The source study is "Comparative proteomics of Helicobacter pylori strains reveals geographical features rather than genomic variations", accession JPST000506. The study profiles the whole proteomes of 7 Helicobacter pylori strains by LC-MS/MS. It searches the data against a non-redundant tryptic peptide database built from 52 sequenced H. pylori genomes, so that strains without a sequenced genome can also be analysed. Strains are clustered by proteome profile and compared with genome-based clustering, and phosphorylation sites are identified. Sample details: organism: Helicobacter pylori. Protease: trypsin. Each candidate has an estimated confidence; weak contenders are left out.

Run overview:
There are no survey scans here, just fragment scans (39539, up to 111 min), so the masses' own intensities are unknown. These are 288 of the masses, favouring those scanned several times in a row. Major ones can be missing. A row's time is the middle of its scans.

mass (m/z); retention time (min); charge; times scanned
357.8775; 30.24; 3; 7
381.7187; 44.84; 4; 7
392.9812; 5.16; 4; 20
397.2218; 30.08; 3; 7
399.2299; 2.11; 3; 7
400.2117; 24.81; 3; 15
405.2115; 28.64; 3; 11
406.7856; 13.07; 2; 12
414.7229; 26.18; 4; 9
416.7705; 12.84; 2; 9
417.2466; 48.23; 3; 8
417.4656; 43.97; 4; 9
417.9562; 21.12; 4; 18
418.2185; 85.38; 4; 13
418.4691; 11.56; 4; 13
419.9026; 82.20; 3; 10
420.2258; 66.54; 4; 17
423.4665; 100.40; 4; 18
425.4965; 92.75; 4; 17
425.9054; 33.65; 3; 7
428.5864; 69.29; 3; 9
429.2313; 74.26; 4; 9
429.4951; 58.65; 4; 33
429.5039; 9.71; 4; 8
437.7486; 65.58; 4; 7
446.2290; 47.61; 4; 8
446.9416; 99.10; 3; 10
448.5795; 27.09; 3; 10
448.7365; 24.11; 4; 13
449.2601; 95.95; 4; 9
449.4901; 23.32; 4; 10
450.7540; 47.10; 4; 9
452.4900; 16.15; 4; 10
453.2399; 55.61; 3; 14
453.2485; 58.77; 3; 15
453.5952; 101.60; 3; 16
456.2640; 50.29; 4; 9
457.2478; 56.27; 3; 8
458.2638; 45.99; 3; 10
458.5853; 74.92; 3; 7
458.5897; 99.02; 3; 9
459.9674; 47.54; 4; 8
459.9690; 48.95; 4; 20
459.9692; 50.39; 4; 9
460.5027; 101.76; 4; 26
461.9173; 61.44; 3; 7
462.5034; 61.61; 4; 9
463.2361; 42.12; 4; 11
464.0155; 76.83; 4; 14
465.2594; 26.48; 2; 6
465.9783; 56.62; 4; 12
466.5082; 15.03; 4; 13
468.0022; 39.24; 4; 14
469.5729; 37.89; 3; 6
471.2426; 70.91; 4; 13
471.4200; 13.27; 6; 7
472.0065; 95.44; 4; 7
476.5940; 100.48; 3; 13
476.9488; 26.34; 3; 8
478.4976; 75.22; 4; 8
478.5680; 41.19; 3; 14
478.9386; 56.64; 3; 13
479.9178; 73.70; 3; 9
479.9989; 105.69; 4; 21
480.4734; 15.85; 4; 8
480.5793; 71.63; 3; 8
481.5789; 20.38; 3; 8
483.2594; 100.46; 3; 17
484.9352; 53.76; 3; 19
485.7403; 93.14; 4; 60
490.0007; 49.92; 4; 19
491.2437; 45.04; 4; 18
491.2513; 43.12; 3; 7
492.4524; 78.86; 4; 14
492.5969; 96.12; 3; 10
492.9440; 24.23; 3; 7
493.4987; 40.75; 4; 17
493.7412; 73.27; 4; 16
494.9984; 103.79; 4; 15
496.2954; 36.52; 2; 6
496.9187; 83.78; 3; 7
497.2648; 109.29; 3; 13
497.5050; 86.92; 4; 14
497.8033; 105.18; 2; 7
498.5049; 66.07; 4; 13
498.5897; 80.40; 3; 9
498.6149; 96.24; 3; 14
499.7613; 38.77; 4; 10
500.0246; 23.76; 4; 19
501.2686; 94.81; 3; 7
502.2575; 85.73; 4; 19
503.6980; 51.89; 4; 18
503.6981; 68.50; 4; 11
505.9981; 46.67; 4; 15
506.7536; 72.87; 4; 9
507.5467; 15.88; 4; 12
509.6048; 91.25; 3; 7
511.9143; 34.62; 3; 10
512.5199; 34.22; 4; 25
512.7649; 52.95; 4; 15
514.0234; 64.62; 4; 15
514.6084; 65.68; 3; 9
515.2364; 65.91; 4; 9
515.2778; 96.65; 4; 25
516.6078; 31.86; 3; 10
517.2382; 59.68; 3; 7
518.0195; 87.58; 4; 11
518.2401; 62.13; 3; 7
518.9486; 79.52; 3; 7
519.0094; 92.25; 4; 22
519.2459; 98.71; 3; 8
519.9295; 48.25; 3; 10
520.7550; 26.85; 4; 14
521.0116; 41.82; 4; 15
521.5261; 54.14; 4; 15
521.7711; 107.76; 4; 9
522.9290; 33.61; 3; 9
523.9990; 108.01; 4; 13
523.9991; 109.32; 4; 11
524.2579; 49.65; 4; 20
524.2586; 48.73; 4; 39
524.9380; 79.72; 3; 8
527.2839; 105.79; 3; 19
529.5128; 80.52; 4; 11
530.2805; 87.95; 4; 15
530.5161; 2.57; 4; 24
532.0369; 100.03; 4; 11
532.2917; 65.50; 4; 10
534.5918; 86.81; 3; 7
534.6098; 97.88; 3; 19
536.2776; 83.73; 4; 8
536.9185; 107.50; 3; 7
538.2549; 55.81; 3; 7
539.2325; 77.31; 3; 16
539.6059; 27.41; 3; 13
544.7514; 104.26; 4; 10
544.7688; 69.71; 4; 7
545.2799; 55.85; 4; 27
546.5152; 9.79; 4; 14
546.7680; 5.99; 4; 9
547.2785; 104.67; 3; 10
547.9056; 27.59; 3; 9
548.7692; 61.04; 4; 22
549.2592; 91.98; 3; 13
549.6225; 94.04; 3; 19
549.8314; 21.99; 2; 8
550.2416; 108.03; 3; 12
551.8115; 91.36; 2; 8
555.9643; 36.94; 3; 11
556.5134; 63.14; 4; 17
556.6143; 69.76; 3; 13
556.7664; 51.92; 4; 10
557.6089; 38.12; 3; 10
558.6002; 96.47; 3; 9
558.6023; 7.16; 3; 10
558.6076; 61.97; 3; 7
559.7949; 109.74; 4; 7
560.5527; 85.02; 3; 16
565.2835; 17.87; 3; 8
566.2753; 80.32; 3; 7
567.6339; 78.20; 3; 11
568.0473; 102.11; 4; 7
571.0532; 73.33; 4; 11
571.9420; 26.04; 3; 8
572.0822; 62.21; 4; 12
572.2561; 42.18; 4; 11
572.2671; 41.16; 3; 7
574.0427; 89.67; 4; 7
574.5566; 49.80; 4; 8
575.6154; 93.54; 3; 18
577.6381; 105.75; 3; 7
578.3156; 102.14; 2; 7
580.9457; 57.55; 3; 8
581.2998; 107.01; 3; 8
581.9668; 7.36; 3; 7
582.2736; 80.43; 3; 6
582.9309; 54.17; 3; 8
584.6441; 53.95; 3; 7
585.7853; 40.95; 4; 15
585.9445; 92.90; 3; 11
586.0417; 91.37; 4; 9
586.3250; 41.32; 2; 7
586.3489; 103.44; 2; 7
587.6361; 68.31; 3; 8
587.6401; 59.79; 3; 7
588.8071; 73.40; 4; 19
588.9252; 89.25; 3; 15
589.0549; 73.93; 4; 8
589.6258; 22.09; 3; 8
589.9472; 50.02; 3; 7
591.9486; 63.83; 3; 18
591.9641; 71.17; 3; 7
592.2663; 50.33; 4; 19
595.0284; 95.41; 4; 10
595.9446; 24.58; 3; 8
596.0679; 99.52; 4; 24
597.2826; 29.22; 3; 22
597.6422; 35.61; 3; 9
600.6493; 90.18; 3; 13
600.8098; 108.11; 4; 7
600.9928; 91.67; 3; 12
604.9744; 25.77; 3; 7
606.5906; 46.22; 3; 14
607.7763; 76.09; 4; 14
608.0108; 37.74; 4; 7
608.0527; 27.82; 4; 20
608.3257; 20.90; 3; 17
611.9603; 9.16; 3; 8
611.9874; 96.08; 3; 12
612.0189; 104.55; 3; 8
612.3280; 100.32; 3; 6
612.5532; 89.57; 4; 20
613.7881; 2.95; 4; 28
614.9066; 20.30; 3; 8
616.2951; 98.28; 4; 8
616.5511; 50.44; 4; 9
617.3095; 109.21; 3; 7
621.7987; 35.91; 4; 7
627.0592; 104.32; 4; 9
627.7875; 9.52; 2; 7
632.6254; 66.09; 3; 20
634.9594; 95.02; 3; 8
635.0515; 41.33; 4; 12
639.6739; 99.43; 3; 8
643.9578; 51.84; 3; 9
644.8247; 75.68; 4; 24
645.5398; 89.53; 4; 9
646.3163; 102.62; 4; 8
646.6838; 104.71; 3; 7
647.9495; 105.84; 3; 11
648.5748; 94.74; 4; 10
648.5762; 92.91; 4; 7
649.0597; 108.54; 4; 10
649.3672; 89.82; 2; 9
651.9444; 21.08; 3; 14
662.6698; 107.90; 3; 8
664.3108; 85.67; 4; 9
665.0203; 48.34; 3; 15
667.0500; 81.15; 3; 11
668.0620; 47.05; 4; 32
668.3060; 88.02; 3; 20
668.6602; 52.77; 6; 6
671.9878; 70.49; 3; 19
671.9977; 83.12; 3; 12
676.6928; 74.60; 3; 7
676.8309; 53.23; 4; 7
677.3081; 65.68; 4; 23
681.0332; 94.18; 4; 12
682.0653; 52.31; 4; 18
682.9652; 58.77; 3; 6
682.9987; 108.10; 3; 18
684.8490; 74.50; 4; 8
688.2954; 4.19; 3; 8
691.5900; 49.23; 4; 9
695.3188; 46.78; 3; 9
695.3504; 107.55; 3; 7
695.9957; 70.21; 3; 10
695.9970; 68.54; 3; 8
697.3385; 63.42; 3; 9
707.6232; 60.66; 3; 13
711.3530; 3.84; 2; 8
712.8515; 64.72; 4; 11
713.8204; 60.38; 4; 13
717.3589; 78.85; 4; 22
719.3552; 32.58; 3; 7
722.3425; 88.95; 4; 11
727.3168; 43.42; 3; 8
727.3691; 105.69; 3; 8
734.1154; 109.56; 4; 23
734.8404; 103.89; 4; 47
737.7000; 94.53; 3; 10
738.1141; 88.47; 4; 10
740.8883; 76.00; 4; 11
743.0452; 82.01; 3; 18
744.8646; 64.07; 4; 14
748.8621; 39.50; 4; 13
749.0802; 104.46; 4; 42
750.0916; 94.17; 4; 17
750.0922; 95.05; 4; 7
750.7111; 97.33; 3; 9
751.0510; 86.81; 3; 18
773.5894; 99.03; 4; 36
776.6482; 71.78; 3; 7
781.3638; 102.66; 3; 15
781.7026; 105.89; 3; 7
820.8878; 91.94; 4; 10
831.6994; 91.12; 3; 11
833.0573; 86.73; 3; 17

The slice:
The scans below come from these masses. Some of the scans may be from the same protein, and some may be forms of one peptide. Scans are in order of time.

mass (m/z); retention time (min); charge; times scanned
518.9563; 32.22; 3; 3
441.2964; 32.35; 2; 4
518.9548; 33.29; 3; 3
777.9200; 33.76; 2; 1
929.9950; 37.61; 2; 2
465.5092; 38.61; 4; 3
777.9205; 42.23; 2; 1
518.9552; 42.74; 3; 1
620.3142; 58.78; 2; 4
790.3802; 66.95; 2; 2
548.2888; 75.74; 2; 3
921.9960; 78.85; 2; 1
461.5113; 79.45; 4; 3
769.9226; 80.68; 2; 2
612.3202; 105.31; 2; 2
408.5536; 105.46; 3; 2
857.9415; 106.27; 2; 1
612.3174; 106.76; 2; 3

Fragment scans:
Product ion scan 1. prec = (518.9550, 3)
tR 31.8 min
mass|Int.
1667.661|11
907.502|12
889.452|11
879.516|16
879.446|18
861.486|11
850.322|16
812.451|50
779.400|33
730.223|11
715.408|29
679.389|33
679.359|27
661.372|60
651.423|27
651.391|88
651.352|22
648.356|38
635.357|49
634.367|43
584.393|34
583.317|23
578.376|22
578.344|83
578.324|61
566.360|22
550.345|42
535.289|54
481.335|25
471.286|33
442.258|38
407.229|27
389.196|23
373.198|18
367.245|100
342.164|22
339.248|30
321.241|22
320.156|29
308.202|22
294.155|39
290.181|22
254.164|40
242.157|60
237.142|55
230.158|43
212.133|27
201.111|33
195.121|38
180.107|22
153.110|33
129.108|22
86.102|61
Leading candidate: RPIPNTPMLGALM[Oxidation]K
Probability: 99%
Close rivals: -
Source protein: Pyruvate flavodoxin oxidoreductase subunit gamma (porG, A0A1Q4N5G2)
Matched peaks:
- b2-NH3, 237.142
- b2, 254.164
- y2, 294.155
- PIP internal, 308.202
- a3, 339.248
- b3, 367.245
- y3, 407.229
- y5-CH4SO, 471.286
- y5, 535.289
- a5, 550.345
- b5, 578.344
- y6, 648.356
- y12++, 651.352
- a6, 651.391
- b6-H2O, 661.372
- b6, 679.389
- y7-CH4SO, 715.408
- y7, 779.400
- b8-H2O, 889.452
- b8, 907.502

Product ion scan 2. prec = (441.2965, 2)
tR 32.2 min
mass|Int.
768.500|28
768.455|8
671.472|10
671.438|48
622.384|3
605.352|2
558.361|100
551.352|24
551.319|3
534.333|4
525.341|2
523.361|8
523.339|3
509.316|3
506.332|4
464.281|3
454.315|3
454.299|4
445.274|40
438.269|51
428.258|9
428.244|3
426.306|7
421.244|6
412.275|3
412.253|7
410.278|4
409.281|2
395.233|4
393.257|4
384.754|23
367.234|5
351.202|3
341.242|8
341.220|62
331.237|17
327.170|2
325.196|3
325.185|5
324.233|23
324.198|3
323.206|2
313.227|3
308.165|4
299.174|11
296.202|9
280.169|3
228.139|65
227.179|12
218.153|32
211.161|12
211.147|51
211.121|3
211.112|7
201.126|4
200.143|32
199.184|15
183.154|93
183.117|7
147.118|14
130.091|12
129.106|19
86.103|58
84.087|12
Leading candidate: IPIINIAK
Probability: 99%
Close rivals: -
Source protein: 2-oxoacid:acceptor oxidoreductase family protein (oorC, A0A0J8K0E3)
Matched peaks:
- y1-H2O, 129.106
- y1-NH3, 130.091
- y1, 147.118
- a2, 183.154
- II-CO internal, 199.184
- y2-H2O, 200.143
- y2-NH3, 201.126
- b2, 211.147
- y2, 218.153
- II internal, 227.179
- IN internal, 228.139
- NIA internal, 299.174
- y3-H2O, 313.227
- b3, 324.233
- y3, 331.237
- IIN internal, 341.220
- y7++, 384.754
- INIA internal, 412.253
- y4-NH3, 428.244
- PIIN internal, 438.269
- y4, 445.274
- IINI internal, 454.299
- a5, 523.361
- b5-NH3, 534.333
- b5, 551.352
- y5, 558.361
- y6, 671.438
- y7, 768.500

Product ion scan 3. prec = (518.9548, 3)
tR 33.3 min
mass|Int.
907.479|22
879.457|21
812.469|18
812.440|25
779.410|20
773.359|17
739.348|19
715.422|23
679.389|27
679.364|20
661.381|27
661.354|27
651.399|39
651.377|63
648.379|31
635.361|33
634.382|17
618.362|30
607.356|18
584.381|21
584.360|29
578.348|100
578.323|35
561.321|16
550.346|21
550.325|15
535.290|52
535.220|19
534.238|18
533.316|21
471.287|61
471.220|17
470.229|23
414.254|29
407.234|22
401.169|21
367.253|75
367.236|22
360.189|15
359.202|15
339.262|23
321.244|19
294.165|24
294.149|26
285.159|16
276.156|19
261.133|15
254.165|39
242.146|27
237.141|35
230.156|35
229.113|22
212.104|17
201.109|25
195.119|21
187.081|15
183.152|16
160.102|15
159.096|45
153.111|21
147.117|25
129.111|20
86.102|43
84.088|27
The same precursor as scan 1, but 2 min later. Shared peaks include scan 1's b2, b3, b5, b6, y2, y3, y5 and y7.
Leading candidate: RPIPNTPMLGALM[Oxidation]K
Probability: 99%
Close rivals: -
Source protein: Pyruvate flavodoxin oxidoreductase subunit gamma (porG, A0A1Q4N5G2)
Matched peaks:
- a1, 129.111
- y1, 147.117
- b2-NH3, 237.141
- LGA internal, 242.146
- b2, 254.165
- y2, 294.149
- a3, 339.262
- b3, 367.253
- y3, 407.234
- y5-CH4SO, 471.287
- y5, 535.290
- a5, 550.346
- b5-NH3, 561.321
- b5, 578.348
- y6-CH4SO, 584.381
- y6, 648.379
- y12++, 651.377
- a6, 651.399
- b6-H2O, 661.381
- b6, 679.389
- y7-CH4SO, 715.422
- y7, 779.410
- y8-CH4SO, 812.469
- b8, 907.479

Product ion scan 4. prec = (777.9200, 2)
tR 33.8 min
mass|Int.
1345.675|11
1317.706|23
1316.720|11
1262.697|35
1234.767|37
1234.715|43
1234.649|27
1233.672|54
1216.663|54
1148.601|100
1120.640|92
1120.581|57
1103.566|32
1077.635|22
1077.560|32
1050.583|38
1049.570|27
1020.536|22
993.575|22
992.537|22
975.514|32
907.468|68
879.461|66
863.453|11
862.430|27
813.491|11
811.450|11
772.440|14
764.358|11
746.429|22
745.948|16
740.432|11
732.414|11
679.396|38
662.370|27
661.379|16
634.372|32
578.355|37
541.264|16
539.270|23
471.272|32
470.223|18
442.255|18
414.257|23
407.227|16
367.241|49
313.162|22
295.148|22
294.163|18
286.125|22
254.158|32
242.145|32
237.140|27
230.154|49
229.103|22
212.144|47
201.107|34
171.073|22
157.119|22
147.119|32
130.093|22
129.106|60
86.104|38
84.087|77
Same neutral mass as scan 3, in a different charge state and at about the same time. The peaks in common include scan 3's b2, b5, b6, b8 and y3.
Leading candidate: RPIPNTPMLGALM[Oxidation]K
Probability: 99%
Close rivals: -
Source protein: Pyruvate flavodoxin oxidoreductase subunit gamma (porG, A0A1Q4N5G2)
Matched peaks:
- b2-NH3, 237.140
- LGA internal, 242.145
- b2, 254.158
- b3, 367.241
- y3, 407.227
- b10++, 539.270
- b5, 578.355
- b6-H2O, 661.379
- b6-NH3, 662.370
- b6, 679.396
- b8, 907.468
- b9, 1020.536
- a10, 1049.570
- b10, 1077.560
- b11, 1148.601

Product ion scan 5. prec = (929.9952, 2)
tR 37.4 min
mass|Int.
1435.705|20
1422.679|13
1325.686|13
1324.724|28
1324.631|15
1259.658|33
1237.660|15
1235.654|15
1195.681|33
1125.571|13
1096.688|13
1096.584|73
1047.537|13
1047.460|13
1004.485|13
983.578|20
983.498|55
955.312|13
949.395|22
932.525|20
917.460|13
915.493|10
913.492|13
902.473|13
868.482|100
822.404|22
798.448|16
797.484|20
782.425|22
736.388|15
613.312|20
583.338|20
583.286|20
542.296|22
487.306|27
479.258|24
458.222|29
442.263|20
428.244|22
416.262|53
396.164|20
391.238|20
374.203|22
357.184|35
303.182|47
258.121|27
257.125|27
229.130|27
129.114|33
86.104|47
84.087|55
Leading candidate: KLTQEVIDANM[Oxidation]LAIQR
Probability: 90%
Close rivals: -
Source protein: Pyruvate flavodoxin oxidoreductase subunit gamma (porG, A0A1Q4N5G2)
Matched peaks:
- imm. R, 129.114
- y2, 303.182
- QEV internal, 357.184
- y3, 416.262
- y4, 487.306
- y7-CH4SO, 797.484
- y8-NH3, 915.493
- y8, 932.525
- y9, 1047.537
- y11-CH4SO, 1195.681
- b11, 1259.658
- y12-CH4SO, 1324.724

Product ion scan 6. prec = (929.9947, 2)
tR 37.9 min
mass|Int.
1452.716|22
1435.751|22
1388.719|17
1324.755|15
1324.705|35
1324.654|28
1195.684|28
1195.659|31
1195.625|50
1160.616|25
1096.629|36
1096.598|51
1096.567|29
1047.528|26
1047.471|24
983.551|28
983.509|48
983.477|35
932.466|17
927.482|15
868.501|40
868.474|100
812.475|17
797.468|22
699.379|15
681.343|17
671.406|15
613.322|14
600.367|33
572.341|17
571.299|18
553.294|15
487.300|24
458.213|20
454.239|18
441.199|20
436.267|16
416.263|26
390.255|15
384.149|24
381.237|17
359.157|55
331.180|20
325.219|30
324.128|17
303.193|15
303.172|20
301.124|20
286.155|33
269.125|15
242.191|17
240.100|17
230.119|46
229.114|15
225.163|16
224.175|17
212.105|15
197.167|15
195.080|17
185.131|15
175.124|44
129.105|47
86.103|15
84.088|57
The same precursor as scan 5. Recurring here: that scan's y3, y4 and y9.
Leading candidate: KLTQEVIDANM[Oxidation]LAIQR
Probability: 99%
Close rivals: -
Source protein: Pyruvate flavodoxin oxidoreductase subunit gamma (porG, A0A1Q4N5G2)
Matched peaks:
- y1, 175.124
- b2-H2O, 224.175
- b2-NH3, 225.163
- b2, 242.191
- y2-NH3, 286.155
- y2, 303.172
- b3-H2O, 325.219
- TQE internal, 359.157
- y3, 416.263
- y4, 487.300
- y5, 600.367
- a6, 671.406
- b6, 699.379
- y7-CH4SO, 797.468
- b7, 812.475
- y8-CH4SO, 868.501
- b8, 927.482
- y8, 932.466
- y9, 1047.528
- y10-CH4SO, 1096.598
- y10, 1160.616
- b11-CH4SO, 1195.625
- y11-CH4SO, 1195.684
- y12-CH4SO, 1324.705
- y12, 1388.719

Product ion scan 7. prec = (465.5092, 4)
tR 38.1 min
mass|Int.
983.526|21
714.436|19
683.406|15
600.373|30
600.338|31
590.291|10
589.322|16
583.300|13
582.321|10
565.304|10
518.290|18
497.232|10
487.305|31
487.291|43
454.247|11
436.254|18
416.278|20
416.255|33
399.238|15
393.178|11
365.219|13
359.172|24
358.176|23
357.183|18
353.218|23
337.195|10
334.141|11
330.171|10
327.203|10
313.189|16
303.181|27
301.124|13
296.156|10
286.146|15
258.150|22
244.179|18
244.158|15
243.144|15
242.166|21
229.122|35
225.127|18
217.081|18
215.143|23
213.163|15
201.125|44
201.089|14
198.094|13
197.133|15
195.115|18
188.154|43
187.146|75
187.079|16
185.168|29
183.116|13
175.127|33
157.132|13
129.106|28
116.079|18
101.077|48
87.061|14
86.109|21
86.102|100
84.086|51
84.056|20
Same neutral mass as scan 5, in a different charge state. Recurring here: scan 5's y2, y3 and y4.
Leading candidate: KLTQEVIDANM[Oxidation]LAIQR
Probability: 90%
Close rivals: -
Source protein: Pyruvate flavodoxin oxidoreductase subunit gamma (porG, A0A1Q4N5G2)
Matched peaks:
- y1, 175.127
- y4++, 244.158
- y2-NH3, 286.146
- y2, 303.181
- y3-NH3, 399.238
- y3, 416.255
- y4, 487.305
- b5-H2O, 582.321
- b5-NH3, 583.300
- b5, 600.338
- y5, 600.373
- y9-CH4SO, 983.526

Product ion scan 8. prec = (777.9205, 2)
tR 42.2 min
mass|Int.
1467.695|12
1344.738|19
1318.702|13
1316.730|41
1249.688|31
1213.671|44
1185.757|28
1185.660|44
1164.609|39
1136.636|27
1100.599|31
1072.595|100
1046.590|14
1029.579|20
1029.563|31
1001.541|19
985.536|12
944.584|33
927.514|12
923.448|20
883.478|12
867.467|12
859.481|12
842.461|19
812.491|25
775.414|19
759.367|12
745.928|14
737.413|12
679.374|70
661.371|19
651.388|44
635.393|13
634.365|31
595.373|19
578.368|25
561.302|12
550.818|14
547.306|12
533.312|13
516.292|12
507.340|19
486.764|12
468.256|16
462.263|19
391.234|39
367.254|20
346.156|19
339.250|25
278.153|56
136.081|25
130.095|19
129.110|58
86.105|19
Leading candidate: RPIPNTPM[Oxidation]LGALMK
Probability: 90%
Close rivals: -
Source protein: Pyruvate flavodoxin oxidoreductase subunit gamma (porG, A0A1Q4N5G2)
Matched peaks:
- a1, 129.110
- y2, 278.153
- a3, 339.250
- b3, 367.254
- y3, 391.234
- y4, 462.263
- b10++, 547.306
- b5-NH3, 561.302
- a6, 651.388
- b6-H2O, 661.371
- b6, 679.374
- precursor-CH4SO++, 745.928
- b8-CH4SO, 859.481
- b8, 923.448
- b10-CH4SO, 1029.579
- b11-CH4SO, 1100.599
- b11, 1164.609
- b13-CH4SO, 1344.738

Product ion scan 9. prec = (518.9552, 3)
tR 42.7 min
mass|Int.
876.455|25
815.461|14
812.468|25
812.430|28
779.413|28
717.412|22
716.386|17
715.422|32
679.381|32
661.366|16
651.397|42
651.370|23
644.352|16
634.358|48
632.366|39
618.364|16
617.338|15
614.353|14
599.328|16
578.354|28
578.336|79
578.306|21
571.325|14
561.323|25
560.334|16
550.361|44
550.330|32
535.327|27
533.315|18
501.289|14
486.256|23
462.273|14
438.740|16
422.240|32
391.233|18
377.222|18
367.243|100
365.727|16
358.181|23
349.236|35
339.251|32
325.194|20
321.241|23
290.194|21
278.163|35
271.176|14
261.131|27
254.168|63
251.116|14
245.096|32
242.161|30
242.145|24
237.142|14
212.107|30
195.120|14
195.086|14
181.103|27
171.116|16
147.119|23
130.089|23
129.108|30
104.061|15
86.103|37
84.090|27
The same precursor as scan 1, but 11 min later. A modification may sit on another residue here, which would move the fragments between the two sites. Shared peaks include scan 1's b2, b3, b5, b6 and y7.
Leading candidate: RPIPNTPM[Oxidation]LGALMK
Probability: 99%
Close rivals: -
Source protein: Pyruvate flavodoxin oxidoreductase subunit gamma (porG, A0A1Q4N5G2)
Matched peaks:
- y1-NH3, 130.089
- b2-NH3, 237.142
- LGA internal, 242.145
- b2, 254.168
- y2-NH3, 261.131
- y2, 278.163
- a3, 339.251
- b3-H2O, 349.236
- PM[Oxidation]L internal, 358.181
- b3, 367.243
- y3, 391.233
- PIPN internal, 422.240
- y8++, 438.740
- y4, 462.273
- b5-H2O, 560.334
- b5-NH3, 561.323
- b5, 578.336
- PM[Oxidation]LGAL internal, 599.328
- y6, 632.366
- y12++, 651.370
- a6, 651.397
- b6-H2O, 661.366
- b6, 679.381
- y7-CH4SO, 715.422
- y7, 779.413
- y8-CH4SO, 812.468
- y8, 876.455

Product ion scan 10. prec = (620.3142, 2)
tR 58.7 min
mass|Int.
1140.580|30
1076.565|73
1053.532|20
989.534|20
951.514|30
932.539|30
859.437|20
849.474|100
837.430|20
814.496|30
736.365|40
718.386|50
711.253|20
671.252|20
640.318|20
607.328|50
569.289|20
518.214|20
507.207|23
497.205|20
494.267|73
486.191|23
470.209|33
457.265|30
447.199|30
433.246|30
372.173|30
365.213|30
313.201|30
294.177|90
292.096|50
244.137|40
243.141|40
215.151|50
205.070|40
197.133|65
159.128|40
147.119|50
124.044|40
Leading candidate: VSGM[Oxidation]LEIEAFK
Probability: 99%
Close rivals: -
Source protein: Pyruvate flavodoxin oxidoreductase subunit gamma (porG, A0A1Q4N5G2)
Matched peaks:
- b3, 244.137
- SGM[Oxidation] internal, 292.096
- y2, 294.177
- y3, 365.213
- EIE internal, 372.173
- GM[Oxidation]LE internal, 447.199
- y4, 494.267
- b6-CH4SO, 569.289
- y5, 607.328
- y6-H2O, 718.386
- y6, 736.365
- y7, 849.474
- y9-CH4SO, 989.534
- y9, 1053.532
- y10-CH4SO, 1076.565
- y10, 1140.580

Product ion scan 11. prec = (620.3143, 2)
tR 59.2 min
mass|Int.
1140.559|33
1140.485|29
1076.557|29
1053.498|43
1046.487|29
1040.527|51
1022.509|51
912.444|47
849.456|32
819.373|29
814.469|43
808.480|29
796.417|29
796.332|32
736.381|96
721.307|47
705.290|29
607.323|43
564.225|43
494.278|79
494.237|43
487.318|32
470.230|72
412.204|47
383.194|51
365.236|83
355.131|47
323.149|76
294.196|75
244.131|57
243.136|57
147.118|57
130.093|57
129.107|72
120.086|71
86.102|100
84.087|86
Same precursor as scan 10. Recurring here: scan 10's b3, y4, y5, y6, y7 and y10.
Leading candidate: VSGM[Oxidation]LEIEAFK
Probability: 99%
Close rivals: -
Source protein: Pyruvate flavodoxin oxidoreductase subunit gamma (porG, A0A1Q4N5G2)
Matched peaks:
- y1, 147.118
- b3, 244.131
- y4, 494.278
- y5, 607.323
- y6, 736.381
- y7, 849.456
- y9, 1053.498
- y10-CH4SO, 1076.557
- y10, 1140.559

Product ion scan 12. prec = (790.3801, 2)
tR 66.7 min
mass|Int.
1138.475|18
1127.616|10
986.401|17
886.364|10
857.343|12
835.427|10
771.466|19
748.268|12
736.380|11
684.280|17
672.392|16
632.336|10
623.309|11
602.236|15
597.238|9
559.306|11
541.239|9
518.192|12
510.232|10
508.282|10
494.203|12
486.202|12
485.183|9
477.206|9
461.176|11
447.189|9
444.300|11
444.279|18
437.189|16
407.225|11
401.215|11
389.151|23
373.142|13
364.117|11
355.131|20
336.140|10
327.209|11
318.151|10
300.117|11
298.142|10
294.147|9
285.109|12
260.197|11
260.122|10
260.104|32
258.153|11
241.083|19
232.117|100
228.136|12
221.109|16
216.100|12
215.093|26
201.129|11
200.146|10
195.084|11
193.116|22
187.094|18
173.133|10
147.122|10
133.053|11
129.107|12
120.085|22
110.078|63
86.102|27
Leading candidate: C[Carbamidomethyl]VEENIVLDTM[Oxidation]LK
Probability: 99%
Close rivals: -
Source protein: 2-oxoacid:acceptor oxidoreductase family protein (oorC, A0A0J8K0E3)
Matched peaks:
- a2, 232.117
- b2, 260.104
- y2, 260.197
- DTM[Oxidation] internal, 364.117
- b3, 389.151
- y3, 407.225
- y4-CH4SO, 444.279
- LDTM[Oxidation] internal, 477.206
- y4, 508.282
- b4, 518.192
- y5-CH4SO, 559.306
- y5, 623.309
- y6-CH4SO, 672.392
- y6, 736.380
- y7-CH4SO, 771.466
- y7, 835.427
- y10-CH4SO, 1127.616

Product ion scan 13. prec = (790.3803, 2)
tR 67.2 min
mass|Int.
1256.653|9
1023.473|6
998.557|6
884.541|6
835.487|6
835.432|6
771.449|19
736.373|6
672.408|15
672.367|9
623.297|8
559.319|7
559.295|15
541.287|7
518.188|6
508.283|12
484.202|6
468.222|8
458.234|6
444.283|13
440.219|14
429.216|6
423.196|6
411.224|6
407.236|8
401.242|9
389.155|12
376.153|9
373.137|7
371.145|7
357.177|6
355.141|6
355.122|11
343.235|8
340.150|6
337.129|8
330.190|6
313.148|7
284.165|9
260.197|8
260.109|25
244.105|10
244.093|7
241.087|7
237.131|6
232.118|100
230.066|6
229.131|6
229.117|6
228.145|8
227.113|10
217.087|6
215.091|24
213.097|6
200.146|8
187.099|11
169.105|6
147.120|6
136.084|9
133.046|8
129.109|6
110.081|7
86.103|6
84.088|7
Same precursor as scan 12. Recurring here: that scan's b2, b3, b4, y2, y3, y4, y5 and y6.
Leading candidate: C[Carbamidomethyl]VEENIVLDTM[Oxidation]LK
Probability: 99%
Close rivals: -
Source protein: 2-oxoacid:acceptor oxidoreductase family protein (oorC, A0A0J8K0E3)
Matched peaks:
- a1, 133.046
- a2, 232.118
- b2, 260.109
- y2, 260.197
- y3-CH4SO, 343.235
- EEN-H2O internal, 355.122
- ENI internal, 357.177
- b3-H2O, 371.145
- EEN internal, 373.137
- b3, 389.155
- y3, 407.236
- y4-CH4SO, 444.283
- y4, 508.283
- b4, 518.188
- y5-CH4SO, 559.319
- y5, 623.297
- y6, 736.373
- y7, 835.487
- y8-CH4SO, 884.541

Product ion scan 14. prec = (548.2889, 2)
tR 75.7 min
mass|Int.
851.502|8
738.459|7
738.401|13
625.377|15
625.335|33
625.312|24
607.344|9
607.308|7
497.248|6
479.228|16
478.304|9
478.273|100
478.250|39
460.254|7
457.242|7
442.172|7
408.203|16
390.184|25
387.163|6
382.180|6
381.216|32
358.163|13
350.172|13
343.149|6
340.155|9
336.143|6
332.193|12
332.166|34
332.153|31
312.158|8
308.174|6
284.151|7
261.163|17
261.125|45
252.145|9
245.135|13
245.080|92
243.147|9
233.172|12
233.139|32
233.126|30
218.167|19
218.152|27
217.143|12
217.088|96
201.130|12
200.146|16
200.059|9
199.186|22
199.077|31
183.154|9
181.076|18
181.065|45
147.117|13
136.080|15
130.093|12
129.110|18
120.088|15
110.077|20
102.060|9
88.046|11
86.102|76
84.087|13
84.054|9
Leading candidate: DEIIFPYAK
Probability: 99%
Close rivals: -
Source protein: 2-oxoacid:acceptor oxidoreductase family protein (oorC, A0A0J8K0E3)
Matched peaks:
- y1, 147.117
- y2-NH3, 201.130
- a2, 217.088
- y2, 218.152
- b2, 245.080
- PYA internal, 332.166
- b3-H2O, 340.155
- b3, 358.163
- y3, 381.216
- y4-H2O, 460.254
- y4, 478.273
- FPYA internal, 479.228
- y5, 625.335
- y6, 738.401
- y7, 851.502

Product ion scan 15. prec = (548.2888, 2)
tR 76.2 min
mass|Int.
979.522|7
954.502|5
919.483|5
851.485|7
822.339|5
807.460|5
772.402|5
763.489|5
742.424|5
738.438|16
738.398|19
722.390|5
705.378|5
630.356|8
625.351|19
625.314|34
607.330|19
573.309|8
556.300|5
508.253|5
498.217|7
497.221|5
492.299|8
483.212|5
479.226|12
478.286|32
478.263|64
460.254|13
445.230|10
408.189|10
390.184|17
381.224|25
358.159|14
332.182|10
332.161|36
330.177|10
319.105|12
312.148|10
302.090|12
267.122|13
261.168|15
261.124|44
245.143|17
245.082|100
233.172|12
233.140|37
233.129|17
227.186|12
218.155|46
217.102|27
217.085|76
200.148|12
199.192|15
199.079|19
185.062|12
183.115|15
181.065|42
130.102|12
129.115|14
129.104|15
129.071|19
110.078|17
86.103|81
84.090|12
The same precursor as scan 14. The peaks in common include scan 14's b2, b3, y2, y3 and y4.
Leading candidate: DEIIFPYAK
Probability: 99%
Close rivals: -
Source protein: 2-oxoacid:acceptor oxidoreductase family protein (oorC, A0A0J8K0E3)
Matched peaks:
- y1-H2O, 129.104
- a2, 217.085
- y2, 218.155
- b2, 245.082
- a3, 330.177
- b3, 358.159
- y3, 381.224
- y4, 478.263
- y5, 625.351
- y6, 738.438

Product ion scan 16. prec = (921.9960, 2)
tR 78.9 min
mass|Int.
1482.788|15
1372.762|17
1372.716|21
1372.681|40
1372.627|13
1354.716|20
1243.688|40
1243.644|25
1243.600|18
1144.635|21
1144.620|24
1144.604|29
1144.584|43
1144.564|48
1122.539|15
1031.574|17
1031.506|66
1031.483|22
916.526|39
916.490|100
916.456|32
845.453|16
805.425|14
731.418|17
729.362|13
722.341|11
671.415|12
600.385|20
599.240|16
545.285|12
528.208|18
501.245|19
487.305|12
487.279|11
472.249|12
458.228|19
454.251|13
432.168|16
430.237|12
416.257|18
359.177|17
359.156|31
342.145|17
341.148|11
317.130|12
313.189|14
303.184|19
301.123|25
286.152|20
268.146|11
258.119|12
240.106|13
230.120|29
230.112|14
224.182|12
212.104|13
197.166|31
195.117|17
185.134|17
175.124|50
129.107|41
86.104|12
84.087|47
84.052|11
Relative to scan 6, this peptide measures about 16.00 Da lighter. Recurring here: scan 6's y1, y3 and y4. Moved by the same mass: that scan's y8 to 916.490, y10 to 1144.620, y12 to 1372.716.
Leading candidate: KLTQEVIDANMLAIQR
Probability: 99%
Close rivals: -
Source protein: Pyruvate flavodoxin oxidoreductase subunit gamma (porG, A0A1Q4N5G2)
Matched peaks:
- y1, 175.124
- b2-H2O, 224.182
- y2-NH3, 286.152
- y2, 303.184
- AIQ internal, 313.189
- ANM internal, 317.130
- TQE-H2O internal, 341.148
- TQE internal, 359.156
- NML internal, 359.177
- y3, 416.257
- b4-NH3, 454.251
- TQEV internal, 458.228
- LTQE internal, 472.249
- y4, 487.305
- y5, 600.385
- y6, 731.418
- y7, 845.453
- y8, 916.490
- y9, 1031.506
- y10, 1144.620
- b11, 1243.644
- y11, 1243.688
- y12-H2O, 1354.716
- y12, 1372.716
- y13-H2O, 1482.788

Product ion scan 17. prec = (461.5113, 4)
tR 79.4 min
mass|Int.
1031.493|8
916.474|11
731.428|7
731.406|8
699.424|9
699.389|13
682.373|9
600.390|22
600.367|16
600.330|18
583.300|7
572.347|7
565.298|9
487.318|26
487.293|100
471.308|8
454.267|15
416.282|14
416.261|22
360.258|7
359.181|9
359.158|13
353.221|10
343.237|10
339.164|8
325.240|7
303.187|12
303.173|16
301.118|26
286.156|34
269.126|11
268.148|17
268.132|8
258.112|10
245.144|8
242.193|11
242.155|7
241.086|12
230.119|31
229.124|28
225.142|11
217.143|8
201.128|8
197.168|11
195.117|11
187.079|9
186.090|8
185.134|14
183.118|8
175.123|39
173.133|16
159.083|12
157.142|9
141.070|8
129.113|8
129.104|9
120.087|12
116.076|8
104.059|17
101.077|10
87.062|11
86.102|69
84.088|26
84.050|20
Same neutral mass as scan 16, in a different charge state. Recurring here: scan 16's y1, y3, y4, y5, y6, y8 and y9.
Leading candidate: KLTQEVIDANMLAIQR
Probability: 99%
Close rivals: -
Source protein: Pyruvate flavodoxin oxidoreductase subunit gamma (porG, A0A1Q4N5G2)
Matched peaks:
- imm. R, 129.113
- y1, 175.123
- b2, 242.193
- y2-NH3, 286.156
- DAN internal, 301.118
- y2, 303.173
- b3, 343.237
- TQE internal, 359.158
- y3, 416.261
- b4-NH3, 454.267
- b4, 471.308
- y4, 487.293
- a5, 572.347
- b5-NH3, 583.300
- b5, 600.330
- y5, 600.390
- b6-NH3, 682.373
- b6, 699.389
- y6, 731.428
- y8, 916.474
- y9, 1031.493

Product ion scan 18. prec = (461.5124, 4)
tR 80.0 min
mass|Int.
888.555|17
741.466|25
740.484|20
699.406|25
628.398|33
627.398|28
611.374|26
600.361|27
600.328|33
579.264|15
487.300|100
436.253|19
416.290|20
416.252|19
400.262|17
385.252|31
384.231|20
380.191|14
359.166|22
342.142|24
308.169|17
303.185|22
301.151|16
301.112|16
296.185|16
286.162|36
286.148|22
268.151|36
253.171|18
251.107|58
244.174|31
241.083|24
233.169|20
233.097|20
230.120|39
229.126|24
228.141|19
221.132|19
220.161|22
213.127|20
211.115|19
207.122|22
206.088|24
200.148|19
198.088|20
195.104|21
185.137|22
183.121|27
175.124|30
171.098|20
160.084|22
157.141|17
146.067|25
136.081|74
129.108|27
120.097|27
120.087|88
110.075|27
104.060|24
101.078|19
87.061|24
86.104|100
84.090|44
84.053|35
Same precursor as scan 17. Shared peaks include that scan's b5, y1, y3 and y4.
Leading candidate: KLTQEVIDANMLAIQR
Probability: 90%
Close rivals: -
Source protein: Pyruvate flavodoxin oxidoreductase subunit gamma (porG, A0A1Q4N5G2)
Matched peaks:
- y1, 175.124
- y2-NH3, 286.148
- y2, 303.185
- y3, 416.252
- y4, 487.300
- b5, 600.328
- y5, 600.361
- b6, 699.406

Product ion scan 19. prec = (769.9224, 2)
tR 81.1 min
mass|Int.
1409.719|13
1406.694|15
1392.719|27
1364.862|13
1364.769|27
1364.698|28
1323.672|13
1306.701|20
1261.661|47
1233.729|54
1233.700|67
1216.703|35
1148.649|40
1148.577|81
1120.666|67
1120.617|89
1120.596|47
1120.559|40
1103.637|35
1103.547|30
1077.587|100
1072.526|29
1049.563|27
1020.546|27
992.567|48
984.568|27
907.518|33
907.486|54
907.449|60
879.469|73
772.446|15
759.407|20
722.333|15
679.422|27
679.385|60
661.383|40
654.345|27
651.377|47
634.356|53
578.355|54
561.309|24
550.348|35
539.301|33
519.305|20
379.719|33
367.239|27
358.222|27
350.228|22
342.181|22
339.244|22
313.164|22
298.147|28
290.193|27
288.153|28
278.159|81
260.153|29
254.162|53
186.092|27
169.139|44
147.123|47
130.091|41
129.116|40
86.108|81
Compared with scan 4, this peptide measures about 16.00 Da lighter. Recurring here: that scan's b2, b3, b5, b6, b8 and b9.
Leading candidate: RPIPNTPMLGALMK
Probability: 99%
Close rivals: -
Source protein: Pyruvate flavodoxin oxidoreductase subunit gamma (porG, A0A1Q4N5G2)
Matched peaks:
- a1, 129.116
- y1-NH3, 130.091
- b2, 254.162
- y2, 278.159
- a3, 339.244
- PML internal, 342.181
- b3-NH3, 350.228
- b3, 367.239
- b7-H2O++, 379.719
- y5, 519.305
- b10++, 539.301
- a5, 550.348
- b5-NH3, 561.309
- b5, 578.355
- y12-H2O++, 634.356
- b6-H2O, 661.383
- b6, 679.385
- b7-NH3, 759.407
- b8, 907.486
- a9, 992.567
- b9, 1020.546
- b10, 1077.587
- b11, 1148.649
- a12, 1233.729
- b12, 1261.661
- y13-H2O, 1364.769
- b13, 1392.719

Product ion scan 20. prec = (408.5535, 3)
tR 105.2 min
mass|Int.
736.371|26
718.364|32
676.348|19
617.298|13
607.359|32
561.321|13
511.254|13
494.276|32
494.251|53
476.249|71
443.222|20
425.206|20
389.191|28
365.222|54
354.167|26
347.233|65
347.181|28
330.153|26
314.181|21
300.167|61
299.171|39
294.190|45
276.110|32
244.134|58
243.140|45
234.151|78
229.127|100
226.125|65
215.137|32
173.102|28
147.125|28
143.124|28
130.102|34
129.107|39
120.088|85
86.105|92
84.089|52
Against scan 10, the neutral mass is about 15.98 Da lighter. The peaks in common include scan 10's b3, y3 and y6.
Leading candidate: VSGMLEIEAFK
Probability: 99%
Close rivals: -
Source protein: Pyruvate flavodoxin oxidoreductase subunit gamma (porG, A0A1Q4N5G2)
Matched peaks:
- b3-H2O, 226.125
- b3, 244.134
- y2, 294.190
- y3, 365.222
- SGML internal, 389.191
- EIEA internal, 443.222
- y4-H2O, 476.249
- y4, 494.251
- y5, 607.359
- b6, 617.298
- y6-H2O, 718.364
- y6, 736.371

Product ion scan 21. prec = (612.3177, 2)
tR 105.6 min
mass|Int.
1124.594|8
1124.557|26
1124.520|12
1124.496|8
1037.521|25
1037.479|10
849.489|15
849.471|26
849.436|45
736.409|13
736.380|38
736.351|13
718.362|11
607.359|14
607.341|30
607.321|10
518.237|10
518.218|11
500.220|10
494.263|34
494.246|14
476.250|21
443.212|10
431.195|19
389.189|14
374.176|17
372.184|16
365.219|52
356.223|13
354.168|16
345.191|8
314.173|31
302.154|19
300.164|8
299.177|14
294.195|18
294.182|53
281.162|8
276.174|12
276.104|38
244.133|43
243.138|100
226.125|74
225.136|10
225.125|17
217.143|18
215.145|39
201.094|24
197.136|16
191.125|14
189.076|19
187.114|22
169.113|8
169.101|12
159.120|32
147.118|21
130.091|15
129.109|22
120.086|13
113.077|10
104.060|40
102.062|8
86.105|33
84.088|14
The same neutral mass as scan 20, in a different charge state and at about the same time. Shared peaks include scan 20's b3, y2, y3, y4 and y6.
Leading candidate: VSGMLEIEAFK
Probability: 99%
Close rivals: -
Source protein: Pyruvate flavodoxin oxidoreductase subunit gamma (porG, A0A1Q4N5G2)
Matched peaks:
- y1-NH3, 130.091
- y1, 147.118
- b2-H2O, 169.101
- b2, 187.114
- b3-H2O, 226.125
- b3, 244.133
- SGM internal, 276.104
- y2-H2O, 276.174
- y2, 294.182
- GML internal, 302.154
- IEA internal, 314.173
- EIE-H2O internal, 354.168
- LEI internal, 356.223
- y3, 365.219
- EIE internal, 372.184
- MLE internal, 374.176
- SGML internal, 389.189
- GMLE internal, 431.195
- EIEA internal, 443.212
- y4-H2O, 476.250
- y4, 494.263
- y5, 607.341
- y6-H2O, 718.362
- y6, 736.380
- y7, 849.471
- y9, 1037.521
- y10, 1124.557

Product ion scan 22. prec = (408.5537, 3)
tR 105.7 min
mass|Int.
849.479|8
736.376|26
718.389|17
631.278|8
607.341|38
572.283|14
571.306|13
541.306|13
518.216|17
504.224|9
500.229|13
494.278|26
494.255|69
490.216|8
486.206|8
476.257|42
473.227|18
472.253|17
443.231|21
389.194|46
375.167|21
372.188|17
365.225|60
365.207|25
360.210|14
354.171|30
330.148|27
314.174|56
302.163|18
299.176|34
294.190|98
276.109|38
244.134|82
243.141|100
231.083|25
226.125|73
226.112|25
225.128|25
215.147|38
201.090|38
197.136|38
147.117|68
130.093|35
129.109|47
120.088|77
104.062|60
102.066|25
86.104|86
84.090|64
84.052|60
The same precursor as scan 20. Recurring here: that scan's b3, y2, y3, y4 and y6.
Leading candidate: VSGMLEIEAFK
Probability: 99%
Close rivals: -
Source protein: Pyruvate flavodoxin oxidoreductase subunit gamma (porG, A0A1Q4N5G2)
Matched peaks:
- y1, 147.117
- b3-H2O, 226.112
- b3, 244.134
- y2, 294.190
- IEA internal, 314.174
- y3, 365.225
- b4, 375.167
- SGML internal, 389.194
- y4-H2O, 476.257
- y4, 494.255
- y5, 607.341
- y6-H2O, 718.389
- y6, 736.376
- y7, 849.479

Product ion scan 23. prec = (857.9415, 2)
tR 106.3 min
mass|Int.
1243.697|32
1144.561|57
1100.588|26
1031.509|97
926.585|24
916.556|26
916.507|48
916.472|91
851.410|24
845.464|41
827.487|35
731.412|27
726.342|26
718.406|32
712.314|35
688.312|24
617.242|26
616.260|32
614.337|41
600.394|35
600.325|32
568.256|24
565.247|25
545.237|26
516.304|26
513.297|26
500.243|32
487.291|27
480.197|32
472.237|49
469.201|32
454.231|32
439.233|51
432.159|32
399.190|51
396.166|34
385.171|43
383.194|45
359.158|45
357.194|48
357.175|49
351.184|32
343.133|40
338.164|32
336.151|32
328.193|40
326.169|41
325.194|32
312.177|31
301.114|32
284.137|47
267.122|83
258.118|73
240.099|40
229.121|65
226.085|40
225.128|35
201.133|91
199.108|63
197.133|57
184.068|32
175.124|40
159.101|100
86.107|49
Relative to scan 16, this peptide measures about 128.11 Da lighter. Shared peaks include that scan's y1, y5, y6, y7, y8, y9 and y11.
Leading candidate: LTQEVIDANMLAIQR
Probability: 99%
Close rivals: -
Source protein: Pyruvate flavodoxin oxidoreductase subunit gamma (porG, A0A1Q4N5G2)
Matched peaks:
- y1, 175.124
- b2-H2O, 197.133
- DAN internal, 301.114
- b3-H2O, 325.194
- b3-NH3, 326.169
- QEV internal, 357.175
- TQE internal, 359.158
- DANM internal, 432.159
- b4-H2O, 454.231
- b4, 472.237
- y4, 487.291
- y5, 600.394
- y6, 731.412
- y7, 845.464
- y8, 916.507
- y9, 1031.509
- y11, 1243.697

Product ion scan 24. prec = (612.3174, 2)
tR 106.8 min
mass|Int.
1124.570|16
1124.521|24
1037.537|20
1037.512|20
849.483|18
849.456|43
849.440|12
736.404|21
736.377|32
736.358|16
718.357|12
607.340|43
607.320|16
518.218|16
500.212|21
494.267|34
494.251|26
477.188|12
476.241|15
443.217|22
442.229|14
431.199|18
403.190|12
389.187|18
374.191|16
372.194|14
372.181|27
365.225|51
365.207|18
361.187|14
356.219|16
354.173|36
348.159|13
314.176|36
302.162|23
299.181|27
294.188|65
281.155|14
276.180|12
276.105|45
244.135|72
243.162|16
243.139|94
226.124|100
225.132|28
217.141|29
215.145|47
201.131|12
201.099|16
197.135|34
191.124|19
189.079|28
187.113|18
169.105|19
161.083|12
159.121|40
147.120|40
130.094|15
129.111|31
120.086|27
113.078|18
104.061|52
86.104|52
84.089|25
The same precursor as scan 21. Recurring here: scan 21's y2, y3, y4, y5, y6, y7, y9 and y10.
Leading candidate: VSGMLEIEAFK
Probability: 99%
Close rivals: -
Source protein: Pyruvate flavodoxin oxidoreductase subunit gamma (porG, A0A1Q4N5G2)
Matched peaks:
- y1, 147.120
- a2, 159.121
- b2-H2O, 169.105
- b2, 187.113
- b3-H2O, 226.124
- b3, 244.135
- SGM internal, 276.105
- y2, 294.188
- GML internal, 302.162
- IEA internal, 314.176
- EAF internal, 348.159
- EIE-H2O internal, 354.173
- LEI internal, 356.219
- y3, 365.225
- EIE internal, 372.181
- SGML internal, 389.187
- GMLE internal, 431.199
- EIEA internal, 443.217
- y4-H2O, 476.241
- y4, 494.267
- y5, 607.340
- y6-H2O, 718.357
- y6, 736.377
- y7, 849.483
- y9, 1037.537
- y10, 1124.570

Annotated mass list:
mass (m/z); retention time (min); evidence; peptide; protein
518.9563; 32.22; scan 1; RPIPNTPMLGALM[Oxidation]K; porG
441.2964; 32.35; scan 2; IPIINIAK; oorC
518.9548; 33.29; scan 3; RPIPNTPMLGALM[Oxidation]K; porG
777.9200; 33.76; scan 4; RPIPNTPMLGALM[Oxidation]K; porG
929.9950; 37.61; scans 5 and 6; KLTQEVIDANM[Oxidation]LAIQR; porG
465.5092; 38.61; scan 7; KLTQEVIDANM[Oxidation]LAIQR; porG
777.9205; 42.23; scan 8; RPIPNTPM[Oxidation]LGALMK; porG
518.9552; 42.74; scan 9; RPIPNTPM[Oxidation]LGALMK; porG
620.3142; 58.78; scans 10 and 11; VSGM[Oxidation]LEIEAFK; porG
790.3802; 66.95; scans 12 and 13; C[Carbamidomethyl]VEENIVLDTM[Oxidation]LK; oorC
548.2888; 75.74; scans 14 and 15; DEIIFPYAK; oorC
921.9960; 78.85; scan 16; KLTQEVIDANMLAIQR; porG
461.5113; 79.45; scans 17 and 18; KLTQEVIDANMLAIQR; porG
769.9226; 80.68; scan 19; RPIPNTPMLGALMK; porG
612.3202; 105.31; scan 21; VSGMLEIEAFK; porG
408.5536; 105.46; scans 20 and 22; VSGMLEIEAFK; porG
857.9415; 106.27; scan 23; LTQEVIDANMLAIQR; porG
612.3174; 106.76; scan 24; VSGMLEIEAFK; porG

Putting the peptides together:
- Scans 1, 3, 4, 5, 6, 7, 8, 9, 10, 11, 16, 17, 18, 19, 20, 21, 22, 23 and 24: 4 peptides of Pyruvate flavodoxin oxidoreductase subunit gamma (porG, A0A1Q4N5G2). These scans cover residues 131-155 and 165-180 of its 186 residues.
- Scans 2, 12, 13, 14 and 15: 3 peptides of 2-oxoacid:acceptor oxidoreductase family protein (oorC, A0A0J8K0E3). These scans cover residues 57-65, 115-122 and 145-157 of its 184 residues.